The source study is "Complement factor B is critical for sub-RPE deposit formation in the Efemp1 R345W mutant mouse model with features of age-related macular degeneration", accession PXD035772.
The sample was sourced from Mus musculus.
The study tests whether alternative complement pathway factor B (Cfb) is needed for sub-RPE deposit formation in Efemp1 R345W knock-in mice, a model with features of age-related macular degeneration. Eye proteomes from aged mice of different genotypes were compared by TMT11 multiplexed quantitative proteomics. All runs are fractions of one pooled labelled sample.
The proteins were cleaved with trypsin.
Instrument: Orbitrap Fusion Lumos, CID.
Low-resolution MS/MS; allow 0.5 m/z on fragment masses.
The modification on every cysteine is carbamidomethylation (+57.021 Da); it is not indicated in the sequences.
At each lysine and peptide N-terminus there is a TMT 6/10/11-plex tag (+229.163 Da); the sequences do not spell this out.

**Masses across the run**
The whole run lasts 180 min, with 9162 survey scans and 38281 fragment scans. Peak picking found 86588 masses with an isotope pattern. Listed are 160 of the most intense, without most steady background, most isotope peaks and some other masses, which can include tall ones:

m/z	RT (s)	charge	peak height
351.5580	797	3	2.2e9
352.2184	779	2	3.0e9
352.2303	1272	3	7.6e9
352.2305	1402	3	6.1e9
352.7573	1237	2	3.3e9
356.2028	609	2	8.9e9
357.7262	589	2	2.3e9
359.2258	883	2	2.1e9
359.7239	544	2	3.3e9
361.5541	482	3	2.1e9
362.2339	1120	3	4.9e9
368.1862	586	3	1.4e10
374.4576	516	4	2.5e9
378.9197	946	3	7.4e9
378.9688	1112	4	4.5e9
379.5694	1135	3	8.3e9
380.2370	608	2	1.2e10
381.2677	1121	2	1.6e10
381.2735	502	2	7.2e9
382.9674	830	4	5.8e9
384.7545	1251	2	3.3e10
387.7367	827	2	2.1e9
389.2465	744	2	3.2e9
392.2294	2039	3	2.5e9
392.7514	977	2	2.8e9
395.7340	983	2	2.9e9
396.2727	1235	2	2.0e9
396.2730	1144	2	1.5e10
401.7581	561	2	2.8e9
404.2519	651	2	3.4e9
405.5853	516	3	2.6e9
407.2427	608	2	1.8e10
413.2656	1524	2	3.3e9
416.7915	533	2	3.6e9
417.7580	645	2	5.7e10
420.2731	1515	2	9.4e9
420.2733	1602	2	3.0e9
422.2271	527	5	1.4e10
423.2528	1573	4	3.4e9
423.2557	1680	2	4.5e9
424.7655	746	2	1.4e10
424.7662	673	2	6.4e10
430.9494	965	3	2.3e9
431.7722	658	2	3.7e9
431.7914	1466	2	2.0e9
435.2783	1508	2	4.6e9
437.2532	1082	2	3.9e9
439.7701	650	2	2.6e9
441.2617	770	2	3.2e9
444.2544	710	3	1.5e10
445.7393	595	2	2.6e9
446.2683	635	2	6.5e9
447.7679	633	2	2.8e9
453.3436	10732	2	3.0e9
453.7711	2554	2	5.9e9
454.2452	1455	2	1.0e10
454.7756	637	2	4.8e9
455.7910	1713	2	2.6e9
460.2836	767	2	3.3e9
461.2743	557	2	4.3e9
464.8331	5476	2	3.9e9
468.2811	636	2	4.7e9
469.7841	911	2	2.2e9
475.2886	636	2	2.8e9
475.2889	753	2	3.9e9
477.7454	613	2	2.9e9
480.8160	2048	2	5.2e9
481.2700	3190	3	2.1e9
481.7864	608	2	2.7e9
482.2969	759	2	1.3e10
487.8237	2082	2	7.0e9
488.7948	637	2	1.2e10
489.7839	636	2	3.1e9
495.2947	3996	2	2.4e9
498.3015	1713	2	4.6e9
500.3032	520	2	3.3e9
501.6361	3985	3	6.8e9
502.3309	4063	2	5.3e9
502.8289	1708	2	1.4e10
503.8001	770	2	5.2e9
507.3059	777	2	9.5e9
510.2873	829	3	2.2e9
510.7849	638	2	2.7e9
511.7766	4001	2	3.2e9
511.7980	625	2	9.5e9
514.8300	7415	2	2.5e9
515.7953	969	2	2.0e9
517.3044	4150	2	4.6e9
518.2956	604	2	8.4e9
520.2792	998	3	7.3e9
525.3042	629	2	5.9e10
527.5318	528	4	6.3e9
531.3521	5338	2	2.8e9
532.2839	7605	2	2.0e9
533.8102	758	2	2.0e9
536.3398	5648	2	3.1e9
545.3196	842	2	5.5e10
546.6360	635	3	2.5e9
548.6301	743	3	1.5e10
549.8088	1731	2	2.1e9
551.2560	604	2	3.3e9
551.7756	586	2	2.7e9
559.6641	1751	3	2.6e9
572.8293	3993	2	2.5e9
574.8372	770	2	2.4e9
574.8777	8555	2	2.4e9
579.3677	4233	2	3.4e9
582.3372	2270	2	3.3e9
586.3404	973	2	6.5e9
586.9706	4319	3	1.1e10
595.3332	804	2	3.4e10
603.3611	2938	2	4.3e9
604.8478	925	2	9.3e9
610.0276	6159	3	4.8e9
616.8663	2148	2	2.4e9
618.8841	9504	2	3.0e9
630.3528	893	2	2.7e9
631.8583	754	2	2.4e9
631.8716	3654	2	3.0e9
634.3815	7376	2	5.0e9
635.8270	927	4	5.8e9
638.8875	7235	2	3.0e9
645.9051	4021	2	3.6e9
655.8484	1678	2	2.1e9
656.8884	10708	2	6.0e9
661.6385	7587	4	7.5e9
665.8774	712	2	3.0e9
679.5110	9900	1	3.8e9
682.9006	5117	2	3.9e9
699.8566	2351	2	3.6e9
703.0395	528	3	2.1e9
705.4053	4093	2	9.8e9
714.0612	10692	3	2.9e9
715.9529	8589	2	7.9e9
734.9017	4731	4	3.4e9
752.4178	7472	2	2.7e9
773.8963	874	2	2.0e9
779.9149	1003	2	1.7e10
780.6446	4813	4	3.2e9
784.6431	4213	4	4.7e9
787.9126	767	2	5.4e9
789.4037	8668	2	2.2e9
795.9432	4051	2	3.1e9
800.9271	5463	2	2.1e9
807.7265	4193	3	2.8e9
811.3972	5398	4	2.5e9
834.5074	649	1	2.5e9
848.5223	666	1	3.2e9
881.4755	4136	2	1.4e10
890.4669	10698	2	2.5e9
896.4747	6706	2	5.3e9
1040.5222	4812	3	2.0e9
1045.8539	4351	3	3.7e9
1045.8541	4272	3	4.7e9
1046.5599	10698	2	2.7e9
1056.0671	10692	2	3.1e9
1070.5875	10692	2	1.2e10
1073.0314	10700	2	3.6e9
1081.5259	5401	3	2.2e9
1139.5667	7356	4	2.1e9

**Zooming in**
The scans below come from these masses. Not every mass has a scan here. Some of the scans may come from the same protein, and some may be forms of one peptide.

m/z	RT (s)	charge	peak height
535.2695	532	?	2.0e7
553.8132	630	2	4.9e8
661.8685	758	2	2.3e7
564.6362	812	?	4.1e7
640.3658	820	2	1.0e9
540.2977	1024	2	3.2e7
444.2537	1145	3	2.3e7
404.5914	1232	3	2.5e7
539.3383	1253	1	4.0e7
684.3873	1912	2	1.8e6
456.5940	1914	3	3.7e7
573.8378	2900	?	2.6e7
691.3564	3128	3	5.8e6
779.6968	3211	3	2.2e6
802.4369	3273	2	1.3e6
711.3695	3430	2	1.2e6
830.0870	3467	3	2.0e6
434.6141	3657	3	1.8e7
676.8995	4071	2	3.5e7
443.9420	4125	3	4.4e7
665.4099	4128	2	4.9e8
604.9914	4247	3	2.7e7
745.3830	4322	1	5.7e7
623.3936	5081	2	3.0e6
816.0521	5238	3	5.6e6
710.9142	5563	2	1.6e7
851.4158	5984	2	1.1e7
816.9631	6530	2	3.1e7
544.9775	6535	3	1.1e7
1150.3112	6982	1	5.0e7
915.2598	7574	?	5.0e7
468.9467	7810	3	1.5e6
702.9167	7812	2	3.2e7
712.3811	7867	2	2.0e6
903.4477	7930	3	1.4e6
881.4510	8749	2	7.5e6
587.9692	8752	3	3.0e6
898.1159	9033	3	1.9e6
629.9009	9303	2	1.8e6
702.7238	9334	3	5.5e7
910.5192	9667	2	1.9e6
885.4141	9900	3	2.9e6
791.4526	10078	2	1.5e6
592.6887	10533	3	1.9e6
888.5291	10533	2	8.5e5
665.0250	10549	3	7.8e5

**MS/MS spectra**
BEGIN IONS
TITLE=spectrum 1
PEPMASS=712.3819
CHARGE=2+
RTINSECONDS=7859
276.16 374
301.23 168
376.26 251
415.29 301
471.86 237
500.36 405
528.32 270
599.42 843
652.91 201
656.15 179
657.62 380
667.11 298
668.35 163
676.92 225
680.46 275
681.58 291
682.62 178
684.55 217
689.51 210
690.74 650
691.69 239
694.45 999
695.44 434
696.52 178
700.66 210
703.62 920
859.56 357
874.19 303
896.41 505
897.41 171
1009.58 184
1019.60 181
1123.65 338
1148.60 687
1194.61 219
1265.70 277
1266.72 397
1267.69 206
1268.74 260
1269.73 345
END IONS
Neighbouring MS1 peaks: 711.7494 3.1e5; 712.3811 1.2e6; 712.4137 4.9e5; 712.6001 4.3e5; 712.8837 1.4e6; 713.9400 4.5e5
Candidates:
1. ANIAIFCETR, probability 99%
From: Fatty acid CoA ligase Acsl3 (Acsl3, Q9CZW4)
Assignments:
276.16,y2
301.23,b1
415.29,b2
500.36,a3
528.32,b3
599.42,b4
694.45,b5-18
695.44,b5-18 iso1
703.62,parent-18^2
859.56,b6
896.41,y7
897.41,y7 iso1
1009.58,y8
1019.60,b7
1123.65,y9
1148.60,b8

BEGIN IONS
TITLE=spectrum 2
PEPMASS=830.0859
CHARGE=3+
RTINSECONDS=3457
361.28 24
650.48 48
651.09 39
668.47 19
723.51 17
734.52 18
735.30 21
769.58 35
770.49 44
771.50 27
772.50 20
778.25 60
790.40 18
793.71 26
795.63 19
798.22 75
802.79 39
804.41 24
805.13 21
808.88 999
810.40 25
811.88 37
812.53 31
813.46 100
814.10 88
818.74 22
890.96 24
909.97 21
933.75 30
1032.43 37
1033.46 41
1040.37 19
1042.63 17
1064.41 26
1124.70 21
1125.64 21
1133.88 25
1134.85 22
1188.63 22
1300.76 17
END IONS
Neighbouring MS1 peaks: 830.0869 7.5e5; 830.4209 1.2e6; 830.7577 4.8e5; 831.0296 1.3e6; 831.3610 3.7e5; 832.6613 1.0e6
Candidates: no confident match

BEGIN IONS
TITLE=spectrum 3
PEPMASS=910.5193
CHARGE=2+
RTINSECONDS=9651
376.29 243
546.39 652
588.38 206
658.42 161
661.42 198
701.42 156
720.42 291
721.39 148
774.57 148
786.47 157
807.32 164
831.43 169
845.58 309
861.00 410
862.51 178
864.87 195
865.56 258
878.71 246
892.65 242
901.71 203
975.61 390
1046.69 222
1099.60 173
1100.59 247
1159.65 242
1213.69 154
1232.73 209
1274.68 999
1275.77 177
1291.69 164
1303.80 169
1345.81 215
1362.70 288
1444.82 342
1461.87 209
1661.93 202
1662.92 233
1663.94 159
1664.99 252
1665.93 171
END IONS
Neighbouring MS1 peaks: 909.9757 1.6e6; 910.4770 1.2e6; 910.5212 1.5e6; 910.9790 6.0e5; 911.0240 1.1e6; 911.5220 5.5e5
Candidates:
1. SSLACNIALDAVK, probability 99%
From: T-complex protein 1 subunit gamma (Cct3, P80318)
Assignments:
376.29,y1 or a2
546.39,y3
588.38,b4
661.42,y4
720.42,a5
774.57,y5
845.58,y6
862.51,b6
901.71,parent-18^2
975.61,b7
1046.69,b8
1159.65,b9
1232.73,y9
1274.68,b10
1275.77,b10 iso1
1303.80,y10
1345.81,b11
1444.82,b12

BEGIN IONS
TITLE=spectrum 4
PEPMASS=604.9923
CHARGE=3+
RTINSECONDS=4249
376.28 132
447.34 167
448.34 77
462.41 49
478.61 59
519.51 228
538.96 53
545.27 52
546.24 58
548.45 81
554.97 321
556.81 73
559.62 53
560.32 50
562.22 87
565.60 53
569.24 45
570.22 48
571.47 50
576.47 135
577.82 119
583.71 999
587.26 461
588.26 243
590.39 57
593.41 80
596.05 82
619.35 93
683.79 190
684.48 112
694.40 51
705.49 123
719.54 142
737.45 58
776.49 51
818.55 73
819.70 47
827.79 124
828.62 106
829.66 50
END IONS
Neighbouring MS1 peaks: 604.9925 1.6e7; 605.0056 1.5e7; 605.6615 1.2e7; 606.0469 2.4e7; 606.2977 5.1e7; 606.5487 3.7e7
Candidates:
1. AHAEVWNAEEAK, probability 99%
From: Aryl-hydrocarbon-interacting protein-like 1 (Aipl1, Q924K1)
Assignments:
376.28,y1
447.34,y2
462.41,b6^2
519.51,b7^2
538.96,y7^2
554.97,b8^2
576.47,y3
619.35,b9^2
683.79,b10^2
705.49,y4
719.54,b11^2
737.45,b5
776.49,y5

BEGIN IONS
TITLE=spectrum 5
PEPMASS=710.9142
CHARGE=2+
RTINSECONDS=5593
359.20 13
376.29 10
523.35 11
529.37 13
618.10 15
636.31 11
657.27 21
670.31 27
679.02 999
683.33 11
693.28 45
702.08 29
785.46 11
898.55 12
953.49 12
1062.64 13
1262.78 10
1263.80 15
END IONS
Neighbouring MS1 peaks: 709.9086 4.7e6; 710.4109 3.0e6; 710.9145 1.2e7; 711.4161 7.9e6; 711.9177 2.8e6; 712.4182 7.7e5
Candidates:
1. EGLQQLM[Oxidation]K, probability 90%
From: Protein Niban 1 (Niban1, Q3UW53)
Assignments:
376.29,y1
523.35,y2
529.37,b3
657.27,b4
702.08,parent-18^2
785.46,b5
898.55,b6

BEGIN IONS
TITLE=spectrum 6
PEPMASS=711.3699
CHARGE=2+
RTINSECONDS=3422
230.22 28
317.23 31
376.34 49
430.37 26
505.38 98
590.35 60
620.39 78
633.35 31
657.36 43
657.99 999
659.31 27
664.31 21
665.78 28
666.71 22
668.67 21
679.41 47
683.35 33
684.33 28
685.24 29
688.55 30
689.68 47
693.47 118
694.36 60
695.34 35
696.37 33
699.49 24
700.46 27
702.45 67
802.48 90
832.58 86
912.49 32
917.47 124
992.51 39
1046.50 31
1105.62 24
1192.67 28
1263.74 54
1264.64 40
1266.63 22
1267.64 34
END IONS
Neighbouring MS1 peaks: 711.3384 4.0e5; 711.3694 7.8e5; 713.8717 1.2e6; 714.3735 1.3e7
Candidates:
1. SICPDDEK, probability 99%
From: Prolactin-induced protein (Sval2, Q99N75)
Assignments:
317.23,b1
376.34,y1
430.37,b2
505.38,y2
590.35,b3
620.39,y3
702.45,parent-18^2
802.48,b5
832.58,y5
917.47,b6
992.51,y6
1046.50,b7
1105.62,y7

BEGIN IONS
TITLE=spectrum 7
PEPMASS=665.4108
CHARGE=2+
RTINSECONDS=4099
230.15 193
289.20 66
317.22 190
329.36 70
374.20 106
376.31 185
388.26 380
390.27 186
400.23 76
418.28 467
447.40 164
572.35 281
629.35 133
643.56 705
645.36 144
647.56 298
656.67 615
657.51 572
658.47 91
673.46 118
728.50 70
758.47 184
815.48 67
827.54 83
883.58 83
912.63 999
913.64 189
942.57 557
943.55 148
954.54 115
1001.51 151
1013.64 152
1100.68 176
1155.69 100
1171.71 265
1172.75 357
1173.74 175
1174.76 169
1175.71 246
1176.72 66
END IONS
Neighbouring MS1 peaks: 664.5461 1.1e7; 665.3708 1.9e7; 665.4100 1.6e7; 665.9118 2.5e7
Candidates:
1. STPGTPLAK, probability 99%
From: Myosin light chain 6B (Myl6b, Q8CI43)
Assignments:
289.20,a1
317.22,b1
329.36,y4^2
376.31,y1
390.27,a2
400.23,b2-18
418.28,b2
447.40,y2
572.35,b4
645.36,a5
656.67,parent-18^2
657.51,y4
658.47,y4 iso1
673.46,b5
758.47,y5
815.48,y6
883.58,b7
912.63,y7
913.64,y7 iso1
954.54,b8
1013.64,y8

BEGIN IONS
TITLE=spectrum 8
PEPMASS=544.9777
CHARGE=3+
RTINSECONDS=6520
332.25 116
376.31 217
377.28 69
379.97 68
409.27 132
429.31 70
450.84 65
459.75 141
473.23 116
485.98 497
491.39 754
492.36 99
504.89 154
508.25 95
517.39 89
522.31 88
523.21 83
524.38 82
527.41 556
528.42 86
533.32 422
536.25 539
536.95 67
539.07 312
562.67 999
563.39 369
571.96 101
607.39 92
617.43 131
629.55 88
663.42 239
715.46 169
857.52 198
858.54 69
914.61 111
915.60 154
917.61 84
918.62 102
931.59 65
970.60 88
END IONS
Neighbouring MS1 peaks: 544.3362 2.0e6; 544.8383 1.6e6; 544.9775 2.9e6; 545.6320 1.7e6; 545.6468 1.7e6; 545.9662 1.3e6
Candidates:
1. QLEEQLTADK, probability 99%
From: Squamous cell carcinoma antigen 2 (Scca2, Q9Z2G2)
Assignments:
332.25,y4^2
376.31,y1
377.28,y1 iso1
379.97,y5-18^2
429.31,b5^2
485.98,b6^2
491.39,y2
492.36,y2 iso1
517.39,y7^2
527.41,b7-18^2
536.25,b7^2
539.07,parent-18^3
571.96,b8^2
629.55,b9^2 or y9-18^2
663.42,y4
857.52,b5
858.54,b5 iso1
970.60,b6

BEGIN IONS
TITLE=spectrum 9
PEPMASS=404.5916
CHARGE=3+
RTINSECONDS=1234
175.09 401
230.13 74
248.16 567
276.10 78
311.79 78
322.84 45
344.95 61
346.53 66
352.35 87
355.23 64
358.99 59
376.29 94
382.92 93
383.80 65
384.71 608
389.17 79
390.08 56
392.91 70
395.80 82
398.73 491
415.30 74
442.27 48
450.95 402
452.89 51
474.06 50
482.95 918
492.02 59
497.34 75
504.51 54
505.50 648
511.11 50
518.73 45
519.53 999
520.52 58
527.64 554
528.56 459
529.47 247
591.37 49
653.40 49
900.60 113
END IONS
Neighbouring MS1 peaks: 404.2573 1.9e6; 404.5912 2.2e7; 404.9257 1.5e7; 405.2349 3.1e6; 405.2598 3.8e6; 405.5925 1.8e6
Candidates: no confident match

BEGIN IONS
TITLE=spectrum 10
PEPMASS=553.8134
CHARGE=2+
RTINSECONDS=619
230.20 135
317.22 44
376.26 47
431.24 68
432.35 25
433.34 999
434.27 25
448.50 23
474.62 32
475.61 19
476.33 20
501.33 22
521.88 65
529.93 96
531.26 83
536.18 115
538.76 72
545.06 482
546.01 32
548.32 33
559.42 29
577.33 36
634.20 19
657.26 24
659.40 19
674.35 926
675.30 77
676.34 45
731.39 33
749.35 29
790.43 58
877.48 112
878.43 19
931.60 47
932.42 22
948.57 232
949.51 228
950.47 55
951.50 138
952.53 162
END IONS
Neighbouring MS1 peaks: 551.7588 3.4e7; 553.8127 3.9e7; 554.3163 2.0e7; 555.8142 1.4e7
Candidates:
1. Q[Deamidated]GGGSGGK, probability 55%
From: Vacuolar protein sorting-associated protein 33A (Vps33a, Q9D2N9), if the peptide is right
Assignments:
376.26,y1
433.34,y2
434.27,y2 iso1
545.06,parent-18^2
559.42,y4-18
577.33,y4
657.26,b6-17
674.35,b6
675.30,b6 iso1

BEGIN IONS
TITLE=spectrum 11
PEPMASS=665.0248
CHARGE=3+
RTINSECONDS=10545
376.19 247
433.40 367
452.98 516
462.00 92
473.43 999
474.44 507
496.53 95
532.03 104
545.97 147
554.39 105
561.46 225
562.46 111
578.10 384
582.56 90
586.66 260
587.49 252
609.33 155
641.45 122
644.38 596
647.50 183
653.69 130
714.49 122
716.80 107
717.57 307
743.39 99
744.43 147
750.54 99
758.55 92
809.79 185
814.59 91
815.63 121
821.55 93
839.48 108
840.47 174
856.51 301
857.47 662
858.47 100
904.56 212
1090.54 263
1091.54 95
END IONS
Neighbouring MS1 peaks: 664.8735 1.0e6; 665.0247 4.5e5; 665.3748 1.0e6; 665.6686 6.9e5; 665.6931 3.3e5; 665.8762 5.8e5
Candidates:
1. NNVAFM[Oxidation]SYFLQGK, probability 90%
From: Coatomer subunit beta' (Copb2, O55029)
Assignments:
376.19,y1
433.40,y2
452.98,b6-18^2
462.00,b6^2
496.53,b7-18^2
561.46,y3
562.46,y3 iso1
578.10,b8-18^2
716.80,b10^2
758.55,b5-17
809.79,b12^2
821.55,y5
904.56,b6-18

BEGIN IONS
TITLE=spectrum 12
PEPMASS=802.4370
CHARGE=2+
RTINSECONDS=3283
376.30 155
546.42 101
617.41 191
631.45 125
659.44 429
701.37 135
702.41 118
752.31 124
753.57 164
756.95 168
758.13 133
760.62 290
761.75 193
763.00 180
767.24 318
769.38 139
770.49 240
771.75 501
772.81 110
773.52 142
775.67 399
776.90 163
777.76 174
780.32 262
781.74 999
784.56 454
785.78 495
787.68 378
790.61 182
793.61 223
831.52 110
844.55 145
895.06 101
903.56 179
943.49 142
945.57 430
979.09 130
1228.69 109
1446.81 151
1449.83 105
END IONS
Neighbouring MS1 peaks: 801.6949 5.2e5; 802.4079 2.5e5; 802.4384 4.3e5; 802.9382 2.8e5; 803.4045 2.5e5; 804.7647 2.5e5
Candidates:
1. GSSGLEANPGEK, probability 90%
From: Histone acetyltransferase KAT2B (Kat2b, Q9JHD1)
Assignments:
376.30,y1
631.45,b5
659.44,y4
760.62,b6
773.52,y5
793.61,parent-18^2
831.52,b7
844.55,y6
945.57,b8
1228.69,b11

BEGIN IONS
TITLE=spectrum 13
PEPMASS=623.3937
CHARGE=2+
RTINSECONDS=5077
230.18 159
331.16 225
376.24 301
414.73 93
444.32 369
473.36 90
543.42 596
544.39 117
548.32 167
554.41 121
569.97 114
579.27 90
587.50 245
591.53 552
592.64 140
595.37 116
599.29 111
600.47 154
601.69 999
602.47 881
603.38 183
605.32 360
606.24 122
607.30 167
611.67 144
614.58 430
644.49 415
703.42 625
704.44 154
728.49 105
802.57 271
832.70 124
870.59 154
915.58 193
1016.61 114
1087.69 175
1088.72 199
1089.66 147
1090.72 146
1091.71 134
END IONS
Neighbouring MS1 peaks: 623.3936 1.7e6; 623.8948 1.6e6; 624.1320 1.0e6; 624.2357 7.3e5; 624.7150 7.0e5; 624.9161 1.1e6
Candidates:
1. ITLSPEK, probability 55%
Assignments:
376.24,y1
444.32,b2
602.47,y3
603.38,y3 iso1
614.58,parent-18^2
644.49,b4
802.57,y5
870.59,b6

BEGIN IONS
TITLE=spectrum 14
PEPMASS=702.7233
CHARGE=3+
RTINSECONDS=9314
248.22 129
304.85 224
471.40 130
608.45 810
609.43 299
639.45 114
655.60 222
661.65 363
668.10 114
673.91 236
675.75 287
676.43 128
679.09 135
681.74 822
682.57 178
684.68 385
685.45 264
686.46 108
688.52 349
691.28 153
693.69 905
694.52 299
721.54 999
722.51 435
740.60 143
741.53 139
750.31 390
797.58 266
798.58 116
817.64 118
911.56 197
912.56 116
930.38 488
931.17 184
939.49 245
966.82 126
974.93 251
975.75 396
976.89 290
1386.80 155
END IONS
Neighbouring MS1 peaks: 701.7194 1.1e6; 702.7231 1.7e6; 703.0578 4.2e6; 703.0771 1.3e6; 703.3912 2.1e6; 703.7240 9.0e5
Candidates:
1. QLHIPTM[Oxidation]ENGPELILR, probability 90%
From: Branched-chain-amino-acid aminotransferase, mitochondrial (Bcat2, O35855)
Assignments:
304.85,b3^2
471.40,b2
608.45,b3
609.43,b3 iso1
655.60,b9^2
693.69,y12^2
721.54,b4
722.51,b4 iso1
740.60,y6
750.31,y13^2
797.58,y7
798.58,y7 iso1
911.56,y8
912.56,y8 iso1
966.82,b15^2

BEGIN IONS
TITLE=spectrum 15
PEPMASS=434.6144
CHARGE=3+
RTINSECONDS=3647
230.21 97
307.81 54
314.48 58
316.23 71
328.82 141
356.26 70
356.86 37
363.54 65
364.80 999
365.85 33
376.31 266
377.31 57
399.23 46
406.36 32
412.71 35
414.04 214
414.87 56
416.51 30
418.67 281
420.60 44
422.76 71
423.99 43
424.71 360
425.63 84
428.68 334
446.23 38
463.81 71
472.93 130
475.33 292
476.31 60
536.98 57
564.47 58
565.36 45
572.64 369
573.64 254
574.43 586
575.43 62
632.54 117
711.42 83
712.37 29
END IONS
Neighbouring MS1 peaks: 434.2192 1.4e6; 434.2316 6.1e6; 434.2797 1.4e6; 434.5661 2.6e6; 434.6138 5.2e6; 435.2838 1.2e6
Candidates:
1. RLNDVVK, probability 90%
From: Vacuolar protein sorting-associated protein 26B (Vps26b, Q8C0E2)
Assignments:
364.80,b4^2
376.31,y1
377.31,y1 iso1
414.04,b5^2
428.68,parent-18^3
463.81,b6^2
475.33,y2
476.31,y2 iso1
574.43,y3
575.43,y3 iso1
711.42,b4-17
712.37,b4-17 iso1

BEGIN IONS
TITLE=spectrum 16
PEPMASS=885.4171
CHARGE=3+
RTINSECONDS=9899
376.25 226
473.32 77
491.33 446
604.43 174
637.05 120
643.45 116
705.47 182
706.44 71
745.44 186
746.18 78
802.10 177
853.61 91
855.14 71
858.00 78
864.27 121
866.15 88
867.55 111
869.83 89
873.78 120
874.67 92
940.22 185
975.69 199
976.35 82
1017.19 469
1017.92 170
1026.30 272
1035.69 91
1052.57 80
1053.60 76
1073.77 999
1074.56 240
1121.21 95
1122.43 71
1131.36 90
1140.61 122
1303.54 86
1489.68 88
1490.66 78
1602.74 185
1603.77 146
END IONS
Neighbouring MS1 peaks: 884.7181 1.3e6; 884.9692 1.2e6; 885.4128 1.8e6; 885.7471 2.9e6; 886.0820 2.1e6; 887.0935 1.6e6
Candidates:
1. YMEEM[Dioxidation]ADTADAIEM[Oxidation]ATLDK, probability 50%
2. YM[Dioxidation]EEMADTADAIEM[Oxidation]ATLDK, probability 40%
From: Dynactin subunit 1 (Dctn1, O08788)
Assignments (first sequence):
376.25,y1
473.32,y2-18
491.33,y2
604.43,y3
643.45,b9-18^2
705.47,y4
706.44,y4 iso1
745.44,b11^2
802.10,b12^2
940.22,b14^2
975.69,b15^2
1017.19,b16-18^2
1026.30,b16^2
1052.57,y7
1073.77,b17-18^2
1303.54,b9
1489.68,b11
1490.66,b11 iso1
1602.74,b12
1603.77,b12 iso1

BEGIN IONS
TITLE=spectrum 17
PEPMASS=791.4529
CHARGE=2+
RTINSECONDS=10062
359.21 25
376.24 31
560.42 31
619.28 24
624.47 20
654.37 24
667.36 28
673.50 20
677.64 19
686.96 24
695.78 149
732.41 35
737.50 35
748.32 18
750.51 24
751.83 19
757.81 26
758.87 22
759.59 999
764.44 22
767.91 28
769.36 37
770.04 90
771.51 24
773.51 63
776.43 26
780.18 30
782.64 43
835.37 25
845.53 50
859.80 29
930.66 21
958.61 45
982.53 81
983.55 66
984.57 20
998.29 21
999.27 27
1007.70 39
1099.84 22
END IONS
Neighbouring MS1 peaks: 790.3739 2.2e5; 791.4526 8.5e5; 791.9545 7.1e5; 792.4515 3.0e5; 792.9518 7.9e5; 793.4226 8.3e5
Candidates:
1. EMELLIM[Oxidation]TK, probability 90%
From: Collagen alpha-1(XVII) chain (Col17a1, Q07563)
Assignments:
359.21,b1
376.24,y1
619.28,b3
624.47,y3
732.41,b4
737.50,y4
782.64,parent-18^2
845.53,b5
958.61,b6

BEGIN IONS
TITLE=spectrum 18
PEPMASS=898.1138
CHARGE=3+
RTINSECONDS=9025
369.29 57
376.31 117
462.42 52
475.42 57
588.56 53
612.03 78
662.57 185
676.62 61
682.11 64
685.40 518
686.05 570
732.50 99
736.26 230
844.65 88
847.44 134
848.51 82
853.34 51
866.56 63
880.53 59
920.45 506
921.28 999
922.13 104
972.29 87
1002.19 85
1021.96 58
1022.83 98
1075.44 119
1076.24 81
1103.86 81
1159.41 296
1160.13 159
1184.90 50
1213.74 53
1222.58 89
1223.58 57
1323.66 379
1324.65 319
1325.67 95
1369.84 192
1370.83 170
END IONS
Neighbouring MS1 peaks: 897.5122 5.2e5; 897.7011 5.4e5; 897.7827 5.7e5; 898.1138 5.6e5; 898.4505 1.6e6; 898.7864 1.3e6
Candidates:
1. AAGEECPMFTPPGGETVEQVK, probability 90%
From: Fructose-2,6-bisphosphatase TIGAR (Tigar, Q8BZA9)
Assignments:
376.31,y1
475.42,y2
588.56,y9^2
662.57,b10^2
676.62,y11-18^2
685.40,y11^2
732.50,y4
736.26,y12^2
847.44,b6
848.51,b6 iso1
972.29,b17-18^2
1075.44,b8
1076.24,b8 iso1
1159.41,b20^2
1222.58,b9
1223.58,b9 iso1
1323.66,b10
1324.65,b10 iso1
1369.84,y11
1370.83,y11 iso1

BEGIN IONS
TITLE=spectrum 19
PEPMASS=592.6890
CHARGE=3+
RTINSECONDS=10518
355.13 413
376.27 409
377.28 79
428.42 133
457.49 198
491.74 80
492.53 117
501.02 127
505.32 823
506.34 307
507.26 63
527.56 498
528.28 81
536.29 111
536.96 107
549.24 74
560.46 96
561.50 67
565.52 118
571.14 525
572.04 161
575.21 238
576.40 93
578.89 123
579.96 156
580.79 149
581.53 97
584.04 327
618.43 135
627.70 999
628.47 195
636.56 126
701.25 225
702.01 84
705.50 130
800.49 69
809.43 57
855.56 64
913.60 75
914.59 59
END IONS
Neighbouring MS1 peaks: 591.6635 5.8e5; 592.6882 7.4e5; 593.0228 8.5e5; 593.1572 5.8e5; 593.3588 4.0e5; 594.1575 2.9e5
Candidates:
1. VLSEAAISASLEK, probability 99%
From: Fatty acid CoA ligase Acsl3 (Acsl3, Q9CZW4)
Assignments:
376.27,y1
377.28,y1 iso1
457.49,b7^2
491.74,b8-18^2
501.02,b8^2
505.32,y2
506.34,y2 iso1
527.56,b9-18^2
536.29,b9^2
571.14,b10-18^2
579.96,b10^2
618.43,y3
627.70,b11-18^2
636.56,b11^2
701.25,b12^2
705.50,y4
800.49,b6
913.60,b7

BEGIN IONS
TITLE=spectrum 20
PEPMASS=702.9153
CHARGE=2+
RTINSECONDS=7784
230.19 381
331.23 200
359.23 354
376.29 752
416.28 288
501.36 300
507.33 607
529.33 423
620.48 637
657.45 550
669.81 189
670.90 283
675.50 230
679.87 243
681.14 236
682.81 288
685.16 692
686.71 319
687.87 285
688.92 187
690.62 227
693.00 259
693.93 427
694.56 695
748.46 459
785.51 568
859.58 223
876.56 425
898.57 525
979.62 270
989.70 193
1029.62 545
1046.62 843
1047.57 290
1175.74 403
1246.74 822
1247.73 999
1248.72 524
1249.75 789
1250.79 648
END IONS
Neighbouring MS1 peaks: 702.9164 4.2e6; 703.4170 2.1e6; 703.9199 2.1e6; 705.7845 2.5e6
Relative to scan 5, the neutral mass is about 16.00 Da lighter. Recurring here: scan 5's b3, b4, b5, b6 and y1. Moved by the same mass: scan 5's y2 to 507.33.
Candidates:
1. EGLQQLMK, probability 99%
From: Protein Niban 1 (Niban1, Q3UW53)
Assignments:
331.23,a1
359.23,b1
376.29,y1
416.28,b2
501.36,a3
507.33,y2
529.33,b3
620.48,y3
657.45,b4
693.93,parent-18^2
748.46,y4
785.51,b5
859.58,y5-17
876.56,y5
898.57,b6
989.70,y6
1029.62,b7
1046.62,y7
1047.57,y7 iso1

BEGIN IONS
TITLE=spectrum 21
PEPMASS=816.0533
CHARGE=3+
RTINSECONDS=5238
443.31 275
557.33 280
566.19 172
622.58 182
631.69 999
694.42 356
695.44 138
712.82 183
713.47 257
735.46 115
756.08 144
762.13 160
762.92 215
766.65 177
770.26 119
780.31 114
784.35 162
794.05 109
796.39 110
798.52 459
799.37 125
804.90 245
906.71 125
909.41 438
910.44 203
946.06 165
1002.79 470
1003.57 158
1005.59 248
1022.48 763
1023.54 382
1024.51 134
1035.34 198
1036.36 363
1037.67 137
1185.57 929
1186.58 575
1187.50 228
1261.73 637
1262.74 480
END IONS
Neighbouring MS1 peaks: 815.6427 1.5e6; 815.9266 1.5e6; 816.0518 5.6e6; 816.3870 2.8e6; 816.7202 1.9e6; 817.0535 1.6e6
Candidates:
1. DMGSCEIYPQTIQHNPNGR, probability 90%
From: Coatomer subunit beta' (Copb2, O55029)
Assignments:
443.31,y4
557.33,y5
622.58,y11-18^2
631.69,y11^2
694.42,y6
695.44,y6 iso1
712.82,y12^2
780.31,b5
909.41,b6
910.44,b6 iso1
1002.79,b15^2
1022.48,b7
1023.54,b7 iso1
1185.57,b8
1186.58,b8 iso1
1261.73,y11
1262.74,y11 iso1

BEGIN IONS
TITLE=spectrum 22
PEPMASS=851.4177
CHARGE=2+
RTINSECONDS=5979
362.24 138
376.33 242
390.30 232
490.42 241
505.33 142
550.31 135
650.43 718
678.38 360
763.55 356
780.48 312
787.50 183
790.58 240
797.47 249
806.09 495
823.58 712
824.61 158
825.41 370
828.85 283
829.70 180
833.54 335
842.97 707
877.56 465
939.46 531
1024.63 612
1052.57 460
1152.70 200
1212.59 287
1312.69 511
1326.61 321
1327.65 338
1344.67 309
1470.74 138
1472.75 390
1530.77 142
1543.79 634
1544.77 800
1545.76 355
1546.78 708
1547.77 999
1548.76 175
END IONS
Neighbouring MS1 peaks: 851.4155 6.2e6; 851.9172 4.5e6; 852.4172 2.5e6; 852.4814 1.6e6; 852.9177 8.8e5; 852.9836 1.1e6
Candidates:
1. CCQFNLCNK, probability 90%
Assignments:
362.24,a1
376.33,y1
390.30,b1
490.42,y2
550.31,b2
650.43,y3
678.38,b3
763.55,y4
797.47,a4
825.41,b4
877.56,y5
939.46,b5
1024.63,y6
1052.57,b6
1152.70,y7
1212.59,b7
1312.69,y8
1326.61,b8

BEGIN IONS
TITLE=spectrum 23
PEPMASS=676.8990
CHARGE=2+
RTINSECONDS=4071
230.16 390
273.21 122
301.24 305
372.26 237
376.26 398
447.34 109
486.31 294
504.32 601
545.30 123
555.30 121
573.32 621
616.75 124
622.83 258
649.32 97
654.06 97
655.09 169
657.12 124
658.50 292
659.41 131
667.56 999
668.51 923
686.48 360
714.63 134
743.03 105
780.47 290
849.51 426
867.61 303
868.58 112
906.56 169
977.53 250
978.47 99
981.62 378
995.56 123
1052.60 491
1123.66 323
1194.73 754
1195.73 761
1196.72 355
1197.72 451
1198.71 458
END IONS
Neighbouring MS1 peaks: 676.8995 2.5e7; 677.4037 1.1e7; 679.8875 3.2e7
Candidates:
1. AANSIYGAK, probability 99%
From: Squamous cell carcinoma antigen 2 (Scca2, Q9Z2G2)
Assignments:
273.21,a1
301.24,b1
372.26,b2
376.26,y1
447.34,y2
486.31,b3
504.32,y3
545.30,a4
555.30,b4-18
573.32,b4
667.56,y4
686.48,b5
780.47,y5
849.51,b6
867.61,y6
868.58,y6 iso1
906.56,b7
977.53,b8
978.47,b8 iso1
981.62,y7
1052.60,y8

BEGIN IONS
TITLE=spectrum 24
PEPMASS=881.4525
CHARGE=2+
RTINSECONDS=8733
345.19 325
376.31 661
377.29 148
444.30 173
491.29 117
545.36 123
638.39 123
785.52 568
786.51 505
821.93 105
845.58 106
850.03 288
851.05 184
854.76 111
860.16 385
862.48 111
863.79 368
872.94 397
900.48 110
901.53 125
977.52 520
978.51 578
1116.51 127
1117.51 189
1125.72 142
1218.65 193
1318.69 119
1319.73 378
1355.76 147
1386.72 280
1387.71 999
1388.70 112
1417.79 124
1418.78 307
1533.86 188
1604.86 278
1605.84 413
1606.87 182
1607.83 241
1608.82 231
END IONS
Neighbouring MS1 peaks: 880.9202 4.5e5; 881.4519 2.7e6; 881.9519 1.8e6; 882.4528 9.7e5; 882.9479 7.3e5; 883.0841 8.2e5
Candidates:
1. DVTTSEDFFDK, probability 99%
From: Vacuolar protein sorting-associated protein 33A (Vps33a, Q9D2N9)
Assignments:
345.19,b1
376.31,y1
377.29,y1 iso1
444.30,b2
491.29,y2
545.36,b3
638.39,y3
785.52,y4
862.48,b6
872.94,parent-18^2
900.48,y5
977.52,b7
1116.51,y7
1318.69,y9
1386.72,b10
1417.79,y10

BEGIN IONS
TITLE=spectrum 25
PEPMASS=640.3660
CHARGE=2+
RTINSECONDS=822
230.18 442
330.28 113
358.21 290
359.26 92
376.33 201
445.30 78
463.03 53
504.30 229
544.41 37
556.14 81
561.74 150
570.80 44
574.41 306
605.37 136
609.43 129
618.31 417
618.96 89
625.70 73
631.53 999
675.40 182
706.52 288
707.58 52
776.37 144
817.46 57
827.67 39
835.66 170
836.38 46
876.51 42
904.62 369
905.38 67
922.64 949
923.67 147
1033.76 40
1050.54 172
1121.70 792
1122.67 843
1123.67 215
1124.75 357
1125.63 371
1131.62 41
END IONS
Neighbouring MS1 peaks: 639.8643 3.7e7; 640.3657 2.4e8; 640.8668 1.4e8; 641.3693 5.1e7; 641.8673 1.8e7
Candidates:
1. QSETTQK, probability 99%
From: Fibrillin-2 (Fbn2, Q61555)
Assignments:
330.28,a1
358.21,b1
359.26,b1 iso1
376.33,y1
445.30,b2
504.30,y2
574.41,b3
605.37,y3
631.53,parent-18^2
675.40,b4
706.52,y4
707.58,y4 iso1
776.37,b5
817.46,y5-18
835.66,y5
876.51,a6
904.62,b6
922.64,y6
923.67,y6 iso1

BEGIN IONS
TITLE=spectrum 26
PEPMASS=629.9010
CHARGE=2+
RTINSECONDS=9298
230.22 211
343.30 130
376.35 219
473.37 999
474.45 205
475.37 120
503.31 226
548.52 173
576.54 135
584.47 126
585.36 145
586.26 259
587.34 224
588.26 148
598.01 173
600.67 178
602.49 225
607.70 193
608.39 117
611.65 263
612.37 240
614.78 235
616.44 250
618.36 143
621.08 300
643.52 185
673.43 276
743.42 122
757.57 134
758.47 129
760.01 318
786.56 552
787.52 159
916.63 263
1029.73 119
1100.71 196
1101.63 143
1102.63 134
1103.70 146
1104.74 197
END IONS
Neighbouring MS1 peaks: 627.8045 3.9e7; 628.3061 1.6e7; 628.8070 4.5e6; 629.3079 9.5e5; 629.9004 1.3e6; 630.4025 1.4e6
Candidates:
1. LCIGIPK, probability 99%
From: Glutamyl-tRNA(Gln) amidotransferase subunit A, mitochondrial (Qrsl1, Q9CZN8)
Assignments:
343.30,b1
376.35,y1
473.37,y2
474.45,y2 iso1
503.31,b2
616.44,b3
621.08,parent-18^2
643.52,y4
673.43,b4
786.56,b5
787.52,b5 iso1
916.63,y6

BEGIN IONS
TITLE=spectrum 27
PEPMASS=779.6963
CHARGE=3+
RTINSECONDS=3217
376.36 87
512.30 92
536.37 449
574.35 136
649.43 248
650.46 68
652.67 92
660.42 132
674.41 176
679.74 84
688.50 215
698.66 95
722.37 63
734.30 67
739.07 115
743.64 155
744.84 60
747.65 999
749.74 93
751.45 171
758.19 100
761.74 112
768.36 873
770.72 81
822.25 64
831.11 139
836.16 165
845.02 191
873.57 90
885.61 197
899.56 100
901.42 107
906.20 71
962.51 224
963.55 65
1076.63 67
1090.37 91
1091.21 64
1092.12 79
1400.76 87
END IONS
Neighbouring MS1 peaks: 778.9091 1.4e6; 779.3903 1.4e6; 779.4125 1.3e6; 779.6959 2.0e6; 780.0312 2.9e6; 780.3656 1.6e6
Candidates:
1. TNECLDNNGGCSHICK, probability 99%
From: Low-density lipoprotein receptor (Ldlr, P35951)
Assignments:
376.36,y1
536.37,y2
574.35,b3 or y8^2
649.43,y3
650.46,y3 iso1
652.67,b10^2
688.50,y10^2
734.30,b4
768.36,y4-18
845.02,b13^2
873.57,y5
901.42,b14^2
962.51,b6
963.55,b6 iso1
1076.63,b7

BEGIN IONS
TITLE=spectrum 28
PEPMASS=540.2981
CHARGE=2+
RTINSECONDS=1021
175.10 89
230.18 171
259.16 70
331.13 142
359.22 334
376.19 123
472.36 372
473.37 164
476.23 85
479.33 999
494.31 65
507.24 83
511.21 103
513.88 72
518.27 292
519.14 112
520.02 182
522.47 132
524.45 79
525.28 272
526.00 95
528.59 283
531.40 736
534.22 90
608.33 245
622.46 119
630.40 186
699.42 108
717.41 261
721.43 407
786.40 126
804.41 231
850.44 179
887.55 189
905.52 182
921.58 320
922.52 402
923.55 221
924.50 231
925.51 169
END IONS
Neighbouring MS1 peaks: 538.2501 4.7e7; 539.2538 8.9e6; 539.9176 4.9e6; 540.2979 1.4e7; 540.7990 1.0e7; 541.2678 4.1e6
Candidates:
1. ELASSSTR, probability 99%
From: Collagen alpha-1(XVII) chain (Col17a1, Q07563)
Assignments:
175.10,y1
259.16,y2-17
331.13,a1
359.22,b1
472.36,b2
525.28,b3-18
531.40,parent-18^2
608.33,y6
630.40,b4
699.42,b5-18
717.41,b5
721.43,y7
786.40,b6-18
804.41,b6
887.55,b7-18
905.52,b7

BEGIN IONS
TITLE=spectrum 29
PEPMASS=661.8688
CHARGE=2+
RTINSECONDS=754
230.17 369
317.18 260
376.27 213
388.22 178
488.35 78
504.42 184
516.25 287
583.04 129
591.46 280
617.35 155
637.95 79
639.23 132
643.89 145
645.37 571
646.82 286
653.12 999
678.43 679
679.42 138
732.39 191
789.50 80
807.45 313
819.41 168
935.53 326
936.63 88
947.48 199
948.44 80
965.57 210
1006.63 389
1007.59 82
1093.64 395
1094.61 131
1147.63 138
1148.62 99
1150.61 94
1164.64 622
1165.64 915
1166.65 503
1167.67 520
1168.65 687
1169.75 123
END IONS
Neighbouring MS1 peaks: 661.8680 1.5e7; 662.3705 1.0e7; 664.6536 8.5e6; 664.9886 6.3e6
Candidates:
1. SAQESSQK, probability 99%
From: Myomegalin (Pde4dip, Q80YT7)
Assignments:
317.18,b1
376.27,y1
388.22,b2
488.35,a3
504.42,y2
516.25,b3
591.46,y3
617.35,a4
645.37,b4
653.12,parent-18^2
678.43,y4
679.42,y4 iso1
732.39,b5
789.50,y5-18
807.45,y5
819.41,b6
935.53,y6
936.63,y6 iso1
947.48,b7
948.44,b7 iso1
1006.63,y7
1007.59,y7 iso1

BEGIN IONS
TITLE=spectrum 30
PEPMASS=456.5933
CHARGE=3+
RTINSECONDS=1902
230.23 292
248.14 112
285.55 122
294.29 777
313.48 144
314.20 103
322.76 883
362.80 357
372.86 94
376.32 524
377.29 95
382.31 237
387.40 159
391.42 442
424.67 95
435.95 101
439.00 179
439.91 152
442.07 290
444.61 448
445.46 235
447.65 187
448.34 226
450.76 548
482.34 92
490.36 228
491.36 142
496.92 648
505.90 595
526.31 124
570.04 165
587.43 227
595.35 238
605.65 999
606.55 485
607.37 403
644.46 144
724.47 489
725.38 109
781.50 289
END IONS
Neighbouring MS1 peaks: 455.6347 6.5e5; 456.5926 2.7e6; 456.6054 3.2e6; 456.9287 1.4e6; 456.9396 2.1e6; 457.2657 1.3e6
Candidates:
1. HDLEGPNK, probability 99%
From: Spectrin beta chain (Sptb, Q3UGX2)
Assignments:
294.29,y3^2
322.76,y4^2
362.80,b4^2
376.32,y1
377.29,y1 iso1
382.31,b5-18^2
387.40,y5^2
391.42,b5^2
450.76,parent-18^3
482.34,b2
490.36,y2
496.92,b7^2
587.43,y3
595.35,b3
644.46,y4
724.47,b4
725.38,b4 iso1
781.50,b5

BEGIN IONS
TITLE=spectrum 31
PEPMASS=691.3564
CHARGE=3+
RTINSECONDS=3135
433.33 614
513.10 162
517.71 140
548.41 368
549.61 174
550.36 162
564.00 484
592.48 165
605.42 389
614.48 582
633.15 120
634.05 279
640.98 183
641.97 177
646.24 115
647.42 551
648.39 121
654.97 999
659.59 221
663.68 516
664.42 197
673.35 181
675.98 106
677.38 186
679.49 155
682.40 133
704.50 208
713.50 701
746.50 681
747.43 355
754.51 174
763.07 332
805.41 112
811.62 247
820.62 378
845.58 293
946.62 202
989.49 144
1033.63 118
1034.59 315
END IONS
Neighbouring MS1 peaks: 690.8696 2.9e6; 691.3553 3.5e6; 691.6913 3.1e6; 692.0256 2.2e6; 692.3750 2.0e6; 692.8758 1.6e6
Candidates:
1. CQGGN[Deamidated]NAGHTVVVDGK, probability 70%
2. CQ[Deamidated]GGNNAGHTVVVDGK, probability 20%
3. CQGGNN[Deamidated]AGHTVVVDGK, probability 5%
From: Adenylosuccinate synthetase isozyme 1 (Adss1, P28650)
Assignments (first sequence):
433.33,y2
548.41,y3
564.00,b9^2
605.42,b10-18^2
614.48,b10^2
647.42,y4
648.39,y4 iso1
663.68,y11^2 or b11^2
704.50,b12-18^2
713.50,b12^2
746.50,y5
763.07,b13^2
811.62,b14-18^2
820.62,b14^2
845.58,y6
946.62,y7
989.49,b8

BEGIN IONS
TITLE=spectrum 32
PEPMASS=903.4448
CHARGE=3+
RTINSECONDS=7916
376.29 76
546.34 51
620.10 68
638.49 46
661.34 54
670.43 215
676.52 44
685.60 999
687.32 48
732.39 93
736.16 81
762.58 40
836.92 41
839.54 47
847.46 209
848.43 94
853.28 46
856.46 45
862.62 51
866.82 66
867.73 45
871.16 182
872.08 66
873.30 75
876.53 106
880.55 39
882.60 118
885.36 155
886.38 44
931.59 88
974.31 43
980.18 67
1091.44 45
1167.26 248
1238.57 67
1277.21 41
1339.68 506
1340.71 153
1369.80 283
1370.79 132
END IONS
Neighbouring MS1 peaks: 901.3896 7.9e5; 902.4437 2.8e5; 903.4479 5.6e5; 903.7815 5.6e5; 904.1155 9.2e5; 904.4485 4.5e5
Relative to scan 18, the neutral mass is about 15.99 Da heavier. The peaks in common include that scan's b6, y1, y4, y11, y11^2 and y12^2. Shifted by that mass, divided by the ion's charge: scan 18's b8 to 1091.44, b9 to 1238.57, b10 to 1339.68, b10^2 to 670.43, b20^2 to 1167.26.
Candidates:
1. AAGEECPM[Oxidation]FTPPGGETVEQVK, probability 90%
From: Fructose-2,6-bisphosphatase TIGAR (Tigar, Q8BZA9)
Assignments:
376.29,y1
661.34,b10-18^2
670.43,b10^2
676.52,y11-18^2
685.60,y11^2
687.32,b5
732.39,y4
736.16,y12^2
847.46,b6
848.43,b6 iso1
931.59,y15^2
980.18,b17-18^2
1091.44,b8
1167.26,b20^2
1238.57,b9
1339.68,b10
1340.71,b10 iso1
1369.80,y11
1370.79,y11 iso1

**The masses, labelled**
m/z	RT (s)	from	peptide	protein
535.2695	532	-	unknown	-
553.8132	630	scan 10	Q[Deamidated]GGGSGGK (uncertain)	Vps33a, if the peptide is right
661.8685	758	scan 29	SAQESSQK	Pde4dip
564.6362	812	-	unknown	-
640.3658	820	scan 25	QSETTQK	Fbn2
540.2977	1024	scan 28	ELASSSTR	Col17a1
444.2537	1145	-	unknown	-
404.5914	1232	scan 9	unknown	-
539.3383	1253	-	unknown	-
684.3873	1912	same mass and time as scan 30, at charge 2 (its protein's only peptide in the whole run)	HDLEGPNK	Sptb (rests on one peptide)
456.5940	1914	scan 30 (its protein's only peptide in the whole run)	HDLEGPNK	Sptb (rests on one peptide)
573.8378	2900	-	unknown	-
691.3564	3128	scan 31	CQGGN[Deamidated]NAGHTVVVDGK (site uncertain)	Adss1
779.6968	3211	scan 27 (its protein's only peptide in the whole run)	TNECLDNNGGCSHICK	Ldlr (rests on one peptide)
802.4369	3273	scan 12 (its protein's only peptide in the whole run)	GSSGLEANPGEK	Kat2b (rests on one peptide)
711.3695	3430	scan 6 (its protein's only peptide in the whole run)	SICPDDEK	Sval2 (rests on one peptide)
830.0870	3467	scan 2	unknown	-
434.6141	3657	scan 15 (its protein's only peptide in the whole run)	RLNDVVK	Vps26b (rests on one peptide)
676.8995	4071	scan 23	AANSIYGAK	Scca2
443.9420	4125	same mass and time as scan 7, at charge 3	STPGTPLAK	Myl6b
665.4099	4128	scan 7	STPGTPLAK	Myl6b
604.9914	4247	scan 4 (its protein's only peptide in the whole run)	AHAEVWNAEEAK	Aipl1 (rests on one peptide)
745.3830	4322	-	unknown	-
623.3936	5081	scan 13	ITLSPEK (uncertain)	-
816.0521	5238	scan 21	DMGSCEIYPQTIQHNPNGR	Copb2
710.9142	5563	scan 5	EGLQQLM[Oxidation]K	Niban1
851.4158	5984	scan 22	CCQFNLCNK	-
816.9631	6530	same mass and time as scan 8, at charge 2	QLEEQLTADK	Scca2
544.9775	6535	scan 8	QLEEQLTADK	Scca2
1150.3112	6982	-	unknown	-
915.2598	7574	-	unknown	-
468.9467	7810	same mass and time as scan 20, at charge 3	EGLQQLMK	Niban1
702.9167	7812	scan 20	EGLQQLMK	Niban1
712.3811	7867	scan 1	ANIAIFCETR	Acsl3
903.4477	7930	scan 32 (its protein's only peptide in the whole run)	AAGEECPM[Oxidation]FTPPGGETVEQVK	Tigar (rests on one peptide)
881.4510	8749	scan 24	DVTTSEDFFDK	Vps33a
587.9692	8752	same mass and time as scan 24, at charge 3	DVTTSEDFFDK	Vps33a
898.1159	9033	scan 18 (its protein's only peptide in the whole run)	AAGEECPMFTPPGGETVEQVK	Tigar (rests on one peptide)
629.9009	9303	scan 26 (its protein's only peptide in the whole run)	LCIGIPK	Qrsl1 (rests on one peptide)
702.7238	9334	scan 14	QLHIPTM[Oxidation]ENGPELILR	Bcat2
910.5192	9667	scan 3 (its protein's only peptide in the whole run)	SSLACNIALDAVK	Cct3 (rests on one peptide)
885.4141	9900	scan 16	YMEEM[Dioxidation]ADTADAIEM[Oxidation]ATLDK (site uncertain)	Dctn1
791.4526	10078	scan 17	EMELLIM[Oxidation]TK	Col17a1
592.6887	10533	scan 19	VLSEAAISASLEK	Acsl3
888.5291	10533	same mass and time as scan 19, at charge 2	VLSEAAISASLEK	Acsl3
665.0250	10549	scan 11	NNVAFM[Oxidation]SYFLQGK	Copb2

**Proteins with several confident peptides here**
- Scans 1 and 19: 2 peptides of Fatty acid CoA ligase Acsl3 (Acsl3, Q9CZW4). These scans cover residues 160-169 and 661-673 of its 720 residues.
- Scans 8 and 23: 2 peptides of Squamous cell carcinoma antigen 2 (Scca2, Q9Z2G2). These scans cover residues 101-109 and 254-263 of its 388 residues.
- Scans 11 and 21: 2 peptides of Coatomer subunit beta' (Copb2, O55029). These scans cover residues 347-365 and 725-737 of its 905 residues.
- Scans 17 and 28: 2 peptides of Collagen alpha-1(XVII) chain (Col17a1, Q07563). These scans cover residues 126-133 and 358-366 of its 1470 residues.